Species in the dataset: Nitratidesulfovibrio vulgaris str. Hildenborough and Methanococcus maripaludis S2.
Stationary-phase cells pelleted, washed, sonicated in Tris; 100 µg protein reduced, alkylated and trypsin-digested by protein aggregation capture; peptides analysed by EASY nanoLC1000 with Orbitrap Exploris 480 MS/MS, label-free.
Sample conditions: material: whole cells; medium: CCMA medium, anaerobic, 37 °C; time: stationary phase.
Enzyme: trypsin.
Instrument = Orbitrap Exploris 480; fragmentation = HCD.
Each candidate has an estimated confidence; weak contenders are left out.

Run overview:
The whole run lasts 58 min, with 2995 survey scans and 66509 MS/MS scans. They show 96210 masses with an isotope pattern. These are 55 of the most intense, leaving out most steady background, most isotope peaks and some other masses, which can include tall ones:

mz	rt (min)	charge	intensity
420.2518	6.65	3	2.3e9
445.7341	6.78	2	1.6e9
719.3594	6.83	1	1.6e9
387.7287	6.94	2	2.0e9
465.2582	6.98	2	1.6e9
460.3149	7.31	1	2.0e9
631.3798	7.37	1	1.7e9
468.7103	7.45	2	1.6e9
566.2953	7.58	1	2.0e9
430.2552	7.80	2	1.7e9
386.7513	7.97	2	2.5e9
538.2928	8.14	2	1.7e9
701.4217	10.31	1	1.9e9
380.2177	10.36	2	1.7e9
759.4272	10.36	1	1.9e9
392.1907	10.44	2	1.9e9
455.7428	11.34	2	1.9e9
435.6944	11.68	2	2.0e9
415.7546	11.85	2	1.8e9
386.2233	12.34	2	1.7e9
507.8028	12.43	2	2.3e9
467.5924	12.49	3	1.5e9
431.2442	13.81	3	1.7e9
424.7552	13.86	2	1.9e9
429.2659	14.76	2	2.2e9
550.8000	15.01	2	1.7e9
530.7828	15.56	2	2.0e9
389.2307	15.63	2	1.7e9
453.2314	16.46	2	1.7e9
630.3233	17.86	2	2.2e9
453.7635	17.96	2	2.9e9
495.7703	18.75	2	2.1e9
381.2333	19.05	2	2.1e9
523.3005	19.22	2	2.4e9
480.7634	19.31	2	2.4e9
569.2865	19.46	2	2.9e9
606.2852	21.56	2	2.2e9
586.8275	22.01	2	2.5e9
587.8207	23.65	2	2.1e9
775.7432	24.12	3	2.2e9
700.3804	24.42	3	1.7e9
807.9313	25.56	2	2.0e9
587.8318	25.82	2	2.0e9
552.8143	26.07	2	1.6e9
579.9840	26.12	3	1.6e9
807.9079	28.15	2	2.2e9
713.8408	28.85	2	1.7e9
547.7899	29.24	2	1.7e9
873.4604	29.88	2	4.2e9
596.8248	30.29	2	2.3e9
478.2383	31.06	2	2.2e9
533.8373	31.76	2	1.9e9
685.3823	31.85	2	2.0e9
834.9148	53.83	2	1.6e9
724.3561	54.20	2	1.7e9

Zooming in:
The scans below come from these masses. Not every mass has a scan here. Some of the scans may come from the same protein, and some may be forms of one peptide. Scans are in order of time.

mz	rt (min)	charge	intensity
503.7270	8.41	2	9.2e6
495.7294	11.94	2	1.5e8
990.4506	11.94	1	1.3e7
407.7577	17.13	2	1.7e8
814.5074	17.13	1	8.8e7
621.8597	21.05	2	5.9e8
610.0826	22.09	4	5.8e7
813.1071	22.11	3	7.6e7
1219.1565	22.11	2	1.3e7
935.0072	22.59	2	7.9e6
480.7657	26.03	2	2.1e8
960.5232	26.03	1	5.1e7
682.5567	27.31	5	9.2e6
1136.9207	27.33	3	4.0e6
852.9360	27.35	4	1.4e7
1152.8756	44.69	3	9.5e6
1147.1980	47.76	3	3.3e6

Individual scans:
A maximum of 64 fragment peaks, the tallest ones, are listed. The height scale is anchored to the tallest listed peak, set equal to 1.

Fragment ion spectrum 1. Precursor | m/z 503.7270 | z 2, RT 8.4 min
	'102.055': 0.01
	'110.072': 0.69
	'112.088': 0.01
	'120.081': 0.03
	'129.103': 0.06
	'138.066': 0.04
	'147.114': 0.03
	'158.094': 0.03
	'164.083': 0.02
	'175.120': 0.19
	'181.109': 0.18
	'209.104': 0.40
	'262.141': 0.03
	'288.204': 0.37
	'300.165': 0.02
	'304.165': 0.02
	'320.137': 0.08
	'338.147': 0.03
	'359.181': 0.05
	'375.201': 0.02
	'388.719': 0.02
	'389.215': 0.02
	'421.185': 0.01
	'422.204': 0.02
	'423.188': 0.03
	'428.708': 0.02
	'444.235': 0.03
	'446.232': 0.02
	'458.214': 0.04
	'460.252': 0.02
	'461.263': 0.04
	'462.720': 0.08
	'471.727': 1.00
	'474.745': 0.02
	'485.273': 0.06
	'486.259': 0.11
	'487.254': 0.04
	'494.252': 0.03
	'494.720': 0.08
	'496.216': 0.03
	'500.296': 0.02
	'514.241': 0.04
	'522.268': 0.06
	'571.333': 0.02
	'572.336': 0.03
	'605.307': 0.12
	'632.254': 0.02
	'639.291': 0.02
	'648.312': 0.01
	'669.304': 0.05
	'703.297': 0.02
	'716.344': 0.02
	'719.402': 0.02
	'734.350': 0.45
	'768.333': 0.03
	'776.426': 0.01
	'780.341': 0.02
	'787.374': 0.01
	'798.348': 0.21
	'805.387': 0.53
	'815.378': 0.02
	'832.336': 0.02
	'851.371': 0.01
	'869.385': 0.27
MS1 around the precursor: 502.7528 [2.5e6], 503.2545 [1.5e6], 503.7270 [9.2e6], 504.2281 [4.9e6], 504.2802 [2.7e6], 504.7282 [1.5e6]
What each peak is:
102.055: imm E
110.072: imm H
112.088: imm R-NH3
120.081: imm F
158.094: y1-NH3
175.120: y1
181.109: a2
209.104: b2
304.165: y2
320.137: b3-H2O
338.147: b3
375.201: y3
421.185: b4-CH4SO
471.727: precursor-CH4SO++
494.720: precursor-H2O++
522.268: y4
605.307: y5-CH4SO
632.254: b5
639.291: b6-CH4SO
669.304: y5
703.297: b6
734.350: y6-CH4SO
768.333: b7-CH4SO
780.341: y6-H2O
798.348: y6
805.387: y7-CH4SO
832.336: b7
851.371: y7-H2O
869.385: y7
Best candidate: HAEM[+15.9949]FAER
Assignment confidence: near certain
From: Bacterioferritin (bfr, Q72C87, Nitratidesulfovibrio vulgaris)

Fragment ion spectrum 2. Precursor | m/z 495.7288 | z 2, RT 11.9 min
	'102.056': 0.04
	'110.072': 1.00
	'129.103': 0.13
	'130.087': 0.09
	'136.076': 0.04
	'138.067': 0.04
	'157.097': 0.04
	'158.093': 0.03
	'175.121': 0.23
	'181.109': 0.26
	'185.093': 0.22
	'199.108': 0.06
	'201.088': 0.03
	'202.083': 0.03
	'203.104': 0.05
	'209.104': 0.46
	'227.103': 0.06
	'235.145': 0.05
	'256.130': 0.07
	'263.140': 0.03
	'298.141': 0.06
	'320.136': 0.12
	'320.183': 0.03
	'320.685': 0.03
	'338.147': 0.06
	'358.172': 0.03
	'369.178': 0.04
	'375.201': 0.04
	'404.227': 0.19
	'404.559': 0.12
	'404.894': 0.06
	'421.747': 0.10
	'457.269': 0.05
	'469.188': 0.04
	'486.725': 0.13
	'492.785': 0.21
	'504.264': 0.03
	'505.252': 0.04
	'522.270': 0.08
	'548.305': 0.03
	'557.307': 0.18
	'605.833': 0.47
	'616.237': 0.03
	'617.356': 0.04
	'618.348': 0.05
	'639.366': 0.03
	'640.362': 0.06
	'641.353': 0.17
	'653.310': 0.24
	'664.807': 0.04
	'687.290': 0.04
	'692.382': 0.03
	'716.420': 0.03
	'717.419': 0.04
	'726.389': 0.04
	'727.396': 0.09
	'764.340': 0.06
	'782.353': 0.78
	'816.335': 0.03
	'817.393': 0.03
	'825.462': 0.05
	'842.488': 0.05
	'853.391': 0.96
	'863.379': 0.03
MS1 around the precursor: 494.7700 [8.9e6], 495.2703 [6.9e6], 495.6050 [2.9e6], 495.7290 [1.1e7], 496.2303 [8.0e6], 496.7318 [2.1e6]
Relative to scan 1, this peptide measures about 16.00 Da lighter. Shared peaks include scan 1's b2, b3, y1, y3 and y4. Shifted by that mass: scan 1's b6 to 687.290, b7 to 816.335, y5 to 653.310, y6 to 782.353, y7 to 853.391.
What each peak is:
102.056: imm E
110.072: imm H
158.093: y1-NH3
175.121: y1
181.109: a2
201.088: int(AE)
209.104: b2
320.136: b3-H2O
338.147: b3
358.172: y3-NH3
375.201: y3
469.188: b4
486.725: precursor-H2O++
504.264: y4-H2O
522.270: y4
653.310: y5
687.290: b6
764.340: y6-H2O
782.353: y6
816.335: b7
853.391: y7
Best candidate: HAEMFAER
Assignment confidence: near certain
From: Bacterioferritin (bfr, Q72C87, Nitratidesulfovibrio vulgaris)

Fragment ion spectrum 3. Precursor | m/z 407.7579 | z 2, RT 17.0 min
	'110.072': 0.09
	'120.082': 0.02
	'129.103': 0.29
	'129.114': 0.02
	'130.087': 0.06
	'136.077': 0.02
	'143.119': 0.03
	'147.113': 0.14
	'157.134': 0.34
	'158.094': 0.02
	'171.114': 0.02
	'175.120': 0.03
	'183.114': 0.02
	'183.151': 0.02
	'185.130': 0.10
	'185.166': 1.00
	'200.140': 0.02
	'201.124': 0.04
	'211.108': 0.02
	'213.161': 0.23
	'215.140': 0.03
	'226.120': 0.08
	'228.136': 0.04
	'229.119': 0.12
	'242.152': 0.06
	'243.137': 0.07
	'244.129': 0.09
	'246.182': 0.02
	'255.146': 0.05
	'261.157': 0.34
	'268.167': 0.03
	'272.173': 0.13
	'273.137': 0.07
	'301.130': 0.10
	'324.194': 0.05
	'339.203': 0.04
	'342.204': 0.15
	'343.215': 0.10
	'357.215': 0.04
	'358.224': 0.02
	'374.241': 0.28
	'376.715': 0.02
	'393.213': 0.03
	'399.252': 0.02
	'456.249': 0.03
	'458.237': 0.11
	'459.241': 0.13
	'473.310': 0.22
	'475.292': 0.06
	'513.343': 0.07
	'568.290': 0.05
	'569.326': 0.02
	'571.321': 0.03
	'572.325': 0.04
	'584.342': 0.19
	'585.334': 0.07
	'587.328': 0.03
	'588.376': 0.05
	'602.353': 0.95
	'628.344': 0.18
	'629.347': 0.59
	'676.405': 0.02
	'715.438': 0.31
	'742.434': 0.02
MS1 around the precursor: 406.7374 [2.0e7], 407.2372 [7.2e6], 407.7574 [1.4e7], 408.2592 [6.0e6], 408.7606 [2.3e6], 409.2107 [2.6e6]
What each peak is:
129.103: y1-H2O
130.087: y1-NH3
147.113: y1
185.166: a2
200.140: int(LN-CO)
201.124: int(EV-CO)
211.108: int(EV-H2O)
213.161: b2
215.140: int(IE-CO)
228.136: int(LN)
229.119: int(EV)
243.137: int(IE)
244.129: y2-NH3
261.157: y2
324.194: b3-H2O
342.204: b3
357.215: y3-NH3
358.224: y6++
374.241: y3
456.249: int(EVLN)
473.310: y4
584.342: y5-H2O
602.353: y5
715.438: y6
Best candidate: VIEVLNK
Assignment confidence: near certain
From: Bacterioferritin (bfr, Q72C87, Nitratidesulfovibrio vulgaris)
Looks chimeric with: ALGLGEPR [z=2] - y1 175.120, b2 185.130, b3 242.152, y2 272.173, y4 458.237, y5 571.321, y6 628.344

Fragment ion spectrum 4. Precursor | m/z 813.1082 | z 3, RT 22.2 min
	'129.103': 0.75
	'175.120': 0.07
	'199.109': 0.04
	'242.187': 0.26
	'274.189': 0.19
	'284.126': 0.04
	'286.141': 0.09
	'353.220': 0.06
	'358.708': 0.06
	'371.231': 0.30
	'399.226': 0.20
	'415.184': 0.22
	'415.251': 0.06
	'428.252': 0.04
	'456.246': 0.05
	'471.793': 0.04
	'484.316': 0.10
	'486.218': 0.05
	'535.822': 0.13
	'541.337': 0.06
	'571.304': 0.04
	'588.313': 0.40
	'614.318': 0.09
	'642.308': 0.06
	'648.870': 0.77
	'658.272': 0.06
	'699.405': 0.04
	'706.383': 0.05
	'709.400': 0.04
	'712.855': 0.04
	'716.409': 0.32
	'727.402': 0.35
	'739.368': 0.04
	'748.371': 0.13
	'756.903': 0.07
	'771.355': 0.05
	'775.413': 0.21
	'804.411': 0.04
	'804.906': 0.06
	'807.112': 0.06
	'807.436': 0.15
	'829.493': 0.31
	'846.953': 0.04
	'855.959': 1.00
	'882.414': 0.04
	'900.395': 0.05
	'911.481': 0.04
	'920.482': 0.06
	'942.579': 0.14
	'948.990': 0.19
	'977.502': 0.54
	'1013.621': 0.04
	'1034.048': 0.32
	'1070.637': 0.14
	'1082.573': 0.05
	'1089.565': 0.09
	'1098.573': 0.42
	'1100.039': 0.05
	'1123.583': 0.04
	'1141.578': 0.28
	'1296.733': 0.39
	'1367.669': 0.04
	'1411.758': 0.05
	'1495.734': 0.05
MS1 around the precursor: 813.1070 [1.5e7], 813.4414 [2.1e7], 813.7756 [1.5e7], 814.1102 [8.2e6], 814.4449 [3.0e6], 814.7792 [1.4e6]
What each peak is:
175.120: y1
199.109: int(PT)
242.187: b2
274.189: y2
284.126: int(GEP)
353.220: b3-H2O
358.708: y6++
371.231: b3
415.184: int(PTTD)
415.251: y7++
428.252: int(KELG)
471.793: y8++
484.316: b4
535.822: y10++
541.337: b5
588.313: y5
648.870: y12++
699.405: a7
706.383: y13++
712.855: b14++
716.409: y6
727.402: b7
739.368: b15-H2O++
748.371: b15++
756.903: y14++
775.413: y22+++
804.906: b16++
807.436: y15++
829.493: y7
846.953: y16-H2O++
855.959: y16++
911.481: y17-H2O++
920.482: y17++
942.579: y8
948.990: y18++
977.502: y19++
1013.621: y9
1034.048: y20++
1070.637: y10
1082.573: b21++
1089.565: y21-H2O++
1098.573: y21++
1141.578: b11
1296.733: y12
1367.669: b13
1411.758: y13
1495.734: b15
Best candidate: IKELGGEPTTDPEGAIIKGQEVR
Assignment confidence: near certain
From: Bacterioferritin (bfr, Q72C87, Nitratidesulfovibrio vulgaris)

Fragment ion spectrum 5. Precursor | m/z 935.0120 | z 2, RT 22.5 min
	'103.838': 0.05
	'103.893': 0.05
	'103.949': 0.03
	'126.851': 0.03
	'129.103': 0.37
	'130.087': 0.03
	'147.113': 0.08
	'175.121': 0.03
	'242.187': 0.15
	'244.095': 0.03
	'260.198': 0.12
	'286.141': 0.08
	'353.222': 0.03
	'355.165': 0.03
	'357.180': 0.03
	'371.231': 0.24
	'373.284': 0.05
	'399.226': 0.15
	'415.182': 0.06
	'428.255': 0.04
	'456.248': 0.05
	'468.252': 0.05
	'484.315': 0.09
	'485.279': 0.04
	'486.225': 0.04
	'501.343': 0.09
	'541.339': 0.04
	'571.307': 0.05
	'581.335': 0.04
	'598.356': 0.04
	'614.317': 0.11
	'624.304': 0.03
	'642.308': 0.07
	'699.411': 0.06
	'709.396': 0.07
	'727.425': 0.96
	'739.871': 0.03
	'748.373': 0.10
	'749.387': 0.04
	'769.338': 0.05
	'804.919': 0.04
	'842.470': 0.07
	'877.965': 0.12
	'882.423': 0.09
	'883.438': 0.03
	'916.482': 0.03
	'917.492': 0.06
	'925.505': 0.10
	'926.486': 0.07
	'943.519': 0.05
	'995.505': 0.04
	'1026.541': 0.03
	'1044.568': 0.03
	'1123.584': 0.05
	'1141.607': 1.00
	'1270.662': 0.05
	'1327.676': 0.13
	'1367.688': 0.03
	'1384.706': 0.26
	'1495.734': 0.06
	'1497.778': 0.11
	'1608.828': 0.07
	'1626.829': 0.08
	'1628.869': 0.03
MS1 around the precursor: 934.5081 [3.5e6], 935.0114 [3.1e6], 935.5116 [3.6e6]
What each peak is:
129.103: y1-H2O
130.087: y1-NH3
147.113: y1
242.187: b2
244.095: int(GGE)
260.198: y2
353.222: b3-H2O
355.165: int(PEGA)
357.180: int(ELGG)
371.231: b3
373.284: y3
415.182: int(PTTD)
428.255: int(KELG)
484.315: b4
501.343: y5
541.339: b5
571.307: y11++
581.335: b6-NH3
598.356: b6
709.396: b7-H2O
727.425: y7
739.871: b15-NH3++
748.373: b15++
749.387: y15++
804.919: b16++
842.470: y8
877.965: y17++
925.505: b9
926.486: y9-NH3
943.519: y9
1026.541: b10
1044.568: y10
1123.584: b11-H2O
1141.607: y11
1270.662: y12
1327.676: y13
1367.688: b13
1384.706: y14
1495.734: b15
1497.778: y15
1608.828: b16
1626.829: y16
Best candidate: IKELGGEPTTDPEGAIIK at M+1
Assignment confidence: near certain
From: Bacterioferritin (bfr, Q72C87, Nitratidesulfovibrio vulgaris)

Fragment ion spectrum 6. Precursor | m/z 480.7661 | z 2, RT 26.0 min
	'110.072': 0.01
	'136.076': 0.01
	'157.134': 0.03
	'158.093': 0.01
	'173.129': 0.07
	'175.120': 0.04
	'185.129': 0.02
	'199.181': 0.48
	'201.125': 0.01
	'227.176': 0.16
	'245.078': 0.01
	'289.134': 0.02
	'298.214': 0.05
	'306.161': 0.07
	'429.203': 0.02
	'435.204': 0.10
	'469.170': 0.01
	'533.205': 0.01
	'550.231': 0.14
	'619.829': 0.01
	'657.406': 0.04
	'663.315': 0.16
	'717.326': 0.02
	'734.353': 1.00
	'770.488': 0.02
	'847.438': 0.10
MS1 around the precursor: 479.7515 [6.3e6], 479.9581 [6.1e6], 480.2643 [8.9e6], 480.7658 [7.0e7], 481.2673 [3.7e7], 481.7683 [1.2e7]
What each peak is:
157.134: int(IA-CO)
158.093: y1-NH3
175.120: y1
185.129: int(IA)
199.181: a2
227.176: b2
245.078: int(DE)
289.134: y2-NH3
298.214: b3
306.161: y2
429.203: int(AIDE)
435.204: y3
533.205: y4-NH3
550.231: y4
663.315: y5
717.326: y6-NH3
734.353: y6
847.438: y7
Best candidate: LIAIDEMR
Assignment confidence: near certain
From: Bacterioferritin (bfr, Q72C87, Nitratidesulfovibrio vulgaris)

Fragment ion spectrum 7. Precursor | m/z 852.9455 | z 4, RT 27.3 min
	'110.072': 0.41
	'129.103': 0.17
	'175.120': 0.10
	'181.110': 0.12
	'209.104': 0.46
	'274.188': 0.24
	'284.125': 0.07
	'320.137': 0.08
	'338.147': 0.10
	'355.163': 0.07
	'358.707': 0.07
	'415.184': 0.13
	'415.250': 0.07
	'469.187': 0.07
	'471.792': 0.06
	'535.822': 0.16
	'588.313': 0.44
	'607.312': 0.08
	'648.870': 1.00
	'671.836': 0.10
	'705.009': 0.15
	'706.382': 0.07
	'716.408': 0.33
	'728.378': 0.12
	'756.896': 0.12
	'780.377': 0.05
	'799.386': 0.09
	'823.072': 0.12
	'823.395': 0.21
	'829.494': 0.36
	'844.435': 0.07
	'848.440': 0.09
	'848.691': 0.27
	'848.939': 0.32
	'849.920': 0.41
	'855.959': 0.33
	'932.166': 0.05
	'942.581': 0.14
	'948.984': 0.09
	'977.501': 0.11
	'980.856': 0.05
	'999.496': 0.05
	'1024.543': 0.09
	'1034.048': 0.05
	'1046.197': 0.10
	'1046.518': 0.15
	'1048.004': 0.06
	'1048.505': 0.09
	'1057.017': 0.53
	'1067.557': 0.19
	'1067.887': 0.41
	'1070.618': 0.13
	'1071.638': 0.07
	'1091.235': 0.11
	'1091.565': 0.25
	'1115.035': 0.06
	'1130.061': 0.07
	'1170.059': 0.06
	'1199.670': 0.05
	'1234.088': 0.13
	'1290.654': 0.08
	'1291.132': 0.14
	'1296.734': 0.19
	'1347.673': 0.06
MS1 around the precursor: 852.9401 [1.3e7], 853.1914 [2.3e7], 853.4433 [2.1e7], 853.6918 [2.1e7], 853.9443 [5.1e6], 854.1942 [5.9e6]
Compared with scan 4, the neutral mass is about 971.45 Da heavier. Shared peaks include that scan's y8++, y10++, y12, y12++, y13++, y16++, y19++ and y20++. Moved by the same mass, divided by the ion's charge: scan 4's b15++ to 1234.088 (b23++ here).
What each peak is:
110.072: imm H
175.120: y1
181.110: a2
209.104: b2
274.188: y2
284.125: int(GEP)
320.137: b3-H2O
338.147: b3
355.163: int(PEGA)
358.707: y6++
415.184: int(PTTD)
415.250: y7++
469.187: b4
471.792: y8++
535.822: y10++
588.313: y5
607.312: b10++
648.870: y12++
671.836: b11++
705.009: b19+++
706.382: y13++
716.408: y6
728.378: b12++
780.377: b21+++
799.386: b22+++
829.494: y7
848.440: precursor-H2O++++
848.691: precursor-NH3++++
848.939: precursor-NH3++++ M+1
849.920: b15++
855.959: y16++
942.581: y8
977.501: y19++
980.856: y27+++
999.496: b18++
1024.543: y28+++
1034.048: y20++
1048.004: b19-H2O++
1048.505: b19-NH3++
1057.017: b19++
1067.557: y29+++
1067.887: y29+++ M+1
1091.235: y30+++
1091.565: y30+++ M+1
1170.059: b21++
1199.670: y11
1234.088: b23++
1296.734: y12
Best candidate: HAEMFAERIKELGGEPTTDPEGAIIKGQEVR
Assignment confidence: near certain
From: Bacterioferritin (bfr, Q72C87, Nitratidesulfovibrio vulgaris)

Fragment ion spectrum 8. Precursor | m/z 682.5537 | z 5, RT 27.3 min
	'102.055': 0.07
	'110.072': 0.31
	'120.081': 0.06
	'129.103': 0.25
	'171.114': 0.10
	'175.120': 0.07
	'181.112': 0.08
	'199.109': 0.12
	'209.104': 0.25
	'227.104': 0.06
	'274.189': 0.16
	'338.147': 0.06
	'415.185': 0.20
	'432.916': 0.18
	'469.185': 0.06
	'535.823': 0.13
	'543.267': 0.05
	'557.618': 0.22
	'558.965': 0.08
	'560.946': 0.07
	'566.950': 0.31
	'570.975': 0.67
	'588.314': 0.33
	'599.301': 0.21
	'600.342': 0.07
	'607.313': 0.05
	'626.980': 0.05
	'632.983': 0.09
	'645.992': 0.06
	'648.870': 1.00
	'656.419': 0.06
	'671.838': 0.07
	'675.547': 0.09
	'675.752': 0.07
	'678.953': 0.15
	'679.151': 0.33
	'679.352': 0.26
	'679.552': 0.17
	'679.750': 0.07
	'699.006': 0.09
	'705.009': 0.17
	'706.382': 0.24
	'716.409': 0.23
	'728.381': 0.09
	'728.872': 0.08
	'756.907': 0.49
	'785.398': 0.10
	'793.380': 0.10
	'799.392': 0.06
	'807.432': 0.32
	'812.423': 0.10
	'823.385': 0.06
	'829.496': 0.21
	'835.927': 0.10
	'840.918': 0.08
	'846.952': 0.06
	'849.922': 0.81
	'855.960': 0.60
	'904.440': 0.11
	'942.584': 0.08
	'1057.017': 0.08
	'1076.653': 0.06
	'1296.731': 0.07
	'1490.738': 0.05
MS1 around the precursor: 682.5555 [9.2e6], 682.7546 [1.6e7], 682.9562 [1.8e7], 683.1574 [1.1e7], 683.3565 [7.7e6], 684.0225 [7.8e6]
The same neutral mass as scan 7, at another charge and at about the same time. Shared peaks include scan 7's y6, y7, y8, y10++, y12, y12++, y13++ and y16++.
What each peak is:
102.055: imm E
110.072: imm H
120.081: imm F
171.114: int(LG)
175.120: y1
181.112: a2
199.109: int(PT)
209.104: b2
227.104: int(EP)
274.189: y2
338.147: b3
415.185: int(PTTD)
432.916: y12+++
469.185: b4
535.823: y10++
543.267: b9++
566.950: b15+++
570.975: y16+++
588.314: y5
599.301: b16+++
600.342: y11++
607.313: b10++
632.983: b17+++
648.870: y12++
671.838: b11++
678.953: precursor-H2O^5
679.151: precursor-NH3^5
679.352: precursor-NH3^5 M+1
679.552: precursor-NH3^5 M+2
679.750: precursor-NH3^5 M+3
705.009: b19+++
706.382: y13++
716.409: y6
728.381: b12++
756.907: y14++
785.398: b14++
807.432: y15++
829.496: y7
840.918: b15-H2O++
846.952: y16-H2O++
849.922: b15++
855.960: y16++
942.584: y8
1057.017: b19++
1296.731: y12
Best candidate: HAEMFAERIKELGGEPTTDPEGAIIKGQEVR
Assignment confidence: near certain
From: Bacterioferritin (bfr, Q72C87, Nitratidesulfovibrio vulgaris)

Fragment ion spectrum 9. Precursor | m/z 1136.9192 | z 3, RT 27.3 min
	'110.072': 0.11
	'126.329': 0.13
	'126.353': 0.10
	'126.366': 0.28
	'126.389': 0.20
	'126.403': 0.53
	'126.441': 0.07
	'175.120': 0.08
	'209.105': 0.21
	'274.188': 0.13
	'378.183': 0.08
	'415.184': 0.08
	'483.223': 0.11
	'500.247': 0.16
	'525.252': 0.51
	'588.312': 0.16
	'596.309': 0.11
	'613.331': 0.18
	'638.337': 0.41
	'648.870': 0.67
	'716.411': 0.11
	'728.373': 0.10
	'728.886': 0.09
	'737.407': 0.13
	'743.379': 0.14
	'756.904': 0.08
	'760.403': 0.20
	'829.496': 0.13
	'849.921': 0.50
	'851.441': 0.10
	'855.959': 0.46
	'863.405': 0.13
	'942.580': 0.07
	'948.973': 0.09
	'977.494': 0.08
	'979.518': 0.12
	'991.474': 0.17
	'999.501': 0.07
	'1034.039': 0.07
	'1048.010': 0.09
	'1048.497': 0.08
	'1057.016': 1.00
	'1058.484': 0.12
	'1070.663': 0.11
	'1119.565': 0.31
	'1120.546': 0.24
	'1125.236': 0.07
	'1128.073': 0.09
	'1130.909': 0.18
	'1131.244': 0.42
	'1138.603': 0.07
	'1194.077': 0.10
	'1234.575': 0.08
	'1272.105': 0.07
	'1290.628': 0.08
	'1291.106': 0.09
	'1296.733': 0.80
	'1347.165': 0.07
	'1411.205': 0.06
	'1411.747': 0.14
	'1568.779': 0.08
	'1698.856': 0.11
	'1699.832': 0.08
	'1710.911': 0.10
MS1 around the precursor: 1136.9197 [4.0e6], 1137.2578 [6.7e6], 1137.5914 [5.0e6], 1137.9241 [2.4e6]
Same neutral mass as scan 8, in a different charge state and at about the same time. Recurring here: scan 8's y5, y6, y7, y8, y12, y12++, y14++ and y16++.
What each peak is:
110.072: imm H
175.120: y1
209.105: b2
274.188: y2
415.184: int(PTTD)
588.312: y5
648.870: y12++
716.411: y6
728.373: b12++
756.904: y14++
829.496: y7
849.921: b15++
855.959: y16++
942.580: y8
948.973: b17++
977.494: y19++
999.501: b18++
1034.039: y20++
1048.010: b19-H2O++
1048.497: b19-NH3++
1057.016: b19++
1130.909: precursor-H2O+++
1131.244: precursor-NH3+++
1290.628: b24++
1296.733: y12
1347.165: b25++
1411.205: b26++
1411.747: y13
1698.856: b15
1710.911: y16
Best candidate: HAEMFAERIKELGGEPTTDPEGAIIKGQEVR
Assignment confidence: very likely
From: Bacterioferritin (bfr, Q72C87, Nitratidesulfovibrio vulgaris)

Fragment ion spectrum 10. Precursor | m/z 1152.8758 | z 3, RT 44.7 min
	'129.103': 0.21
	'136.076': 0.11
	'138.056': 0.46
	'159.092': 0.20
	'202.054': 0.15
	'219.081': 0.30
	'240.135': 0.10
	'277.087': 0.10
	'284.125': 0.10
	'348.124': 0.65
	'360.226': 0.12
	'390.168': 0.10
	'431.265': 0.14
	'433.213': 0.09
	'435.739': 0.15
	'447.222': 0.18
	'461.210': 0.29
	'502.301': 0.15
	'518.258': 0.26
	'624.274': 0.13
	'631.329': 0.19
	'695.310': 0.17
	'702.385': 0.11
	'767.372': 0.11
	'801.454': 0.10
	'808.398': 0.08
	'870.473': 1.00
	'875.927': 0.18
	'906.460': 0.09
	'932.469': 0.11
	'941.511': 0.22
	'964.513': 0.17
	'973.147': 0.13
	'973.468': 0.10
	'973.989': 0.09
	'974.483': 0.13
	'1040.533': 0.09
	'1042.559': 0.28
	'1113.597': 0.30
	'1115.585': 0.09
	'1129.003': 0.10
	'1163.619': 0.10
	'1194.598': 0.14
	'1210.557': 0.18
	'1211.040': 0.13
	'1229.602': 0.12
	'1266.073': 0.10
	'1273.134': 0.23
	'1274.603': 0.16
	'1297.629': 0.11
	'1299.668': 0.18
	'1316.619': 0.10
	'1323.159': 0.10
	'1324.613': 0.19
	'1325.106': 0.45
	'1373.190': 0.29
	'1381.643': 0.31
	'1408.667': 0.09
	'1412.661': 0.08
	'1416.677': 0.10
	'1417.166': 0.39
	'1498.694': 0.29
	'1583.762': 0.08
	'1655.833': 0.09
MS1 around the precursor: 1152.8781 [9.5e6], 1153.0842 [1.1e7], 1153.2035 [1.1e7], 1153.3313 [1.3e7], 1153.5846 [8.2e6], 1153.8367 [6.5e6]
What each peak is:
129.103: y1-H2O
136.076: imm Y
219.081: b2
284.125: b3-CH4SO
348.124: b3
360.226: y3
431.265: y4
433.213: a4
461.210: b4
502.301: y5
624.274: b5
695.310: b6
801.454: y8
808.398: b7
964.513: y9
1129.003: y20++
1210.557: y21++
1266.073: y22-NH3++
1297.629: y12
1325.106: y23++
1381.643: y24++
1408.667: y25-NH3++
1412.661: y13
1417.166: y25++
1498.694: y26++
Best candidate: AM[+15.9949]ELYAITQYMN[+0.9840]QHYGLDSMDYGELAANVK
Assignment confidence: likely
Other contenders: AM[+15.9949]ELYAITQYMNQ[+0.9840]HYGLDSMDYGELAANVK [long shot]
From: Bacterioferritin (bfr, Q72C87, Nitratidesulfovibrio vulgaris)

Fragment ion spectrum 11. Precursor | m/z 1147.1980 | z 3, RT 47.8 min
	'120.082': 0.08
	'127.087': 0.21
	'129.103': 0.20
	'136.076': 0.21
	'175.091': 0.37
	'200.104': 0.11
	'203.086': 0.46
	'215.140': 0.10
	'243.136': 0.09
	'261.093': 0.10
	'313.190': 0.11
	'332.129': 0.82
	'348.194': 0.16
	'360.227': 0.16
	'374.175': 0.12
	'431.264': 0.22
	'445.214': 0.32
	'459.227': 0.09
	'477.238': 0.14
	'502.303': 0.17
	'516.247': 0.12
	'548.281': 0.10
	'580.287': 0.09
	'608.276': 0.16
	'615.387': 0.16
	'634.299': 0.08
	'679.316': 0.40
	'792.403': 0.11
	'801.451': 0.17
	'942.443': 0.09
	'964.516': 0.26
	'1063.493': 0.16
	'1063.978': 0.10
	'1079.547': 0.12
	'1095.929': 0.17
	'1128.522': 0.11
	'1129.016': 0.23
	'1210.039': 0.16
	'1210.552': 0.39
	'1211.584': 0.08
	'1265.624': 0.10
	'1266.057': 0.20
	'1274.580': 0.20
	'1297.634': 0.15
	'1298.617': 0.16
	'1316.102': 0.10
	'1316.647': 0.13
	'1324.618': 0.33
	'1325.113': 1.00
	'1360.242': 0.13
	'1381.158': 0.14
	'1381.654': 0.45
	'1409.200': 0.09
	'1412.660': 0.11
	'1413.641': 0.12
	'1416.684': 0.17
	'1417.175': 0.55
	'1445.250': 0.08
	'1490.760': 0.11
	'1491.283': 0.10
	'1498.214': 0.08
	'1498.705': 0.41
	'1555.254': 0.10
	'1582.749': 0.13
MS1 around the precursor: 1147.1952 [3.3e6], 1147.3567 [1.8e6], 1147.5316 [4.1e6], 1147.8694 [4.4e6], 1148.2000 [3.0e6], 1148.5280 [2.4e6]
What each peak is:
129.103: y1-H2O
136.076: imm Y
175.091: a2
203.086: b2
215.140: int(IT)
243.136: int(EL)
261.093: int(ME)
332.129: b3
348.194: int(LYA)
360.227: y3
374.175: int(MEL)
431.264: y4
445.214: b4
477.238: int(ELYA)
502.303: y5
580.287: a5
608.276: b5
615.387: y6
679.316: b6
792.403: b7
801.451: y8
964.516: y9
1063.493: b18-NH3++
1079.547: y10
1128.522: y20++
1129.016: y20++ M+1
1210.039: y21++
1297.634: y12
1316.102: y23-NH3++
1324.618: y23++
1325.113: y23++ M+1
1381.158: y24++
1381.654: y24++ M+1
1412.660: y13
1582.749: y15
Best candidate: AMELYAITQYMNQHYGLDSMDYGELAANVK
Assignment confidence: near certain
From: Bacterioferritin (bfr, Q72C87, Nitratidesulfovibrio vulgaris)

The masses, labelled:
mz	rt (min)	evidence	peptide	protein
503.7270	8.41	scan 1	HAEM[+15.9949]FAER	bfr
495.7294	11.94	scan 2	HAEMFAER	bfr
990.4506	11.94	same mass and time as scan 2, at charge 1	HAEMFAER	bfr
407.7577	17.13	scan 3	VIEVLNK	bfr
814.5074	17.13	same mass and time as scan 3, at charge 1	VIEVLNK	bfr
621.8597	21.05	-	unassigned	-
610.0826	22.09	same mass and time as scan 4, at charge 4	IKELGGEPTTDPEGAIIKGQEVR	bfr
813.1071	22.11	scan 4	IKELGGEPTTDPEGAIIKGQEVR	bfr
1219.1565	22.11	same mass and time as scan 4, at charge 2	IKELGGEPTTDPEGAIIKGQEVR	bfr
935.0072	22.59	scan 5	IKELGGEPTTDPEGAIIK at M+1	bfr
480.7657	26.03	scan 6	LIAIDEMR	bfr
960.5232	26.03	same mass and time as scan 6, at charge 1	LIAIDEMR	bfr
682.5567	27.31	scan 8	HAEMFAERIKELGGEPTTDPEGAIIKGQEVR	bfr
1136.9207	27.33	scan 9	HAEMFAERIKELGGEPTTDPEGAIIKGQEVR	bfr
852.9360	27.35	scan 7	HAEMFAERIKELGGEPTTDPEGAIIKGQEVR	bfr
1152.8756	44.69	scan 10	AM[+15.9949]ELYAITQYMN[+0.9840]QHYGLDSMDYGELAANVK (uncertain)	bfr
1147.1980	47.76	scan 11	AMELYAITQYMNQHYGLDSMDYGELAANVK	bfr

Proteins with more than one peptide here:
- Scans 1, 2, 3, 4, 5, 6, 7, 8, 9, 10 and 11: 7 peptides of Bacterioferritin (bfr, Q72C87, Nitratidesulfovibrio vulgaris). These scans cover residues 14-20 and 23-91 of its 179 residues.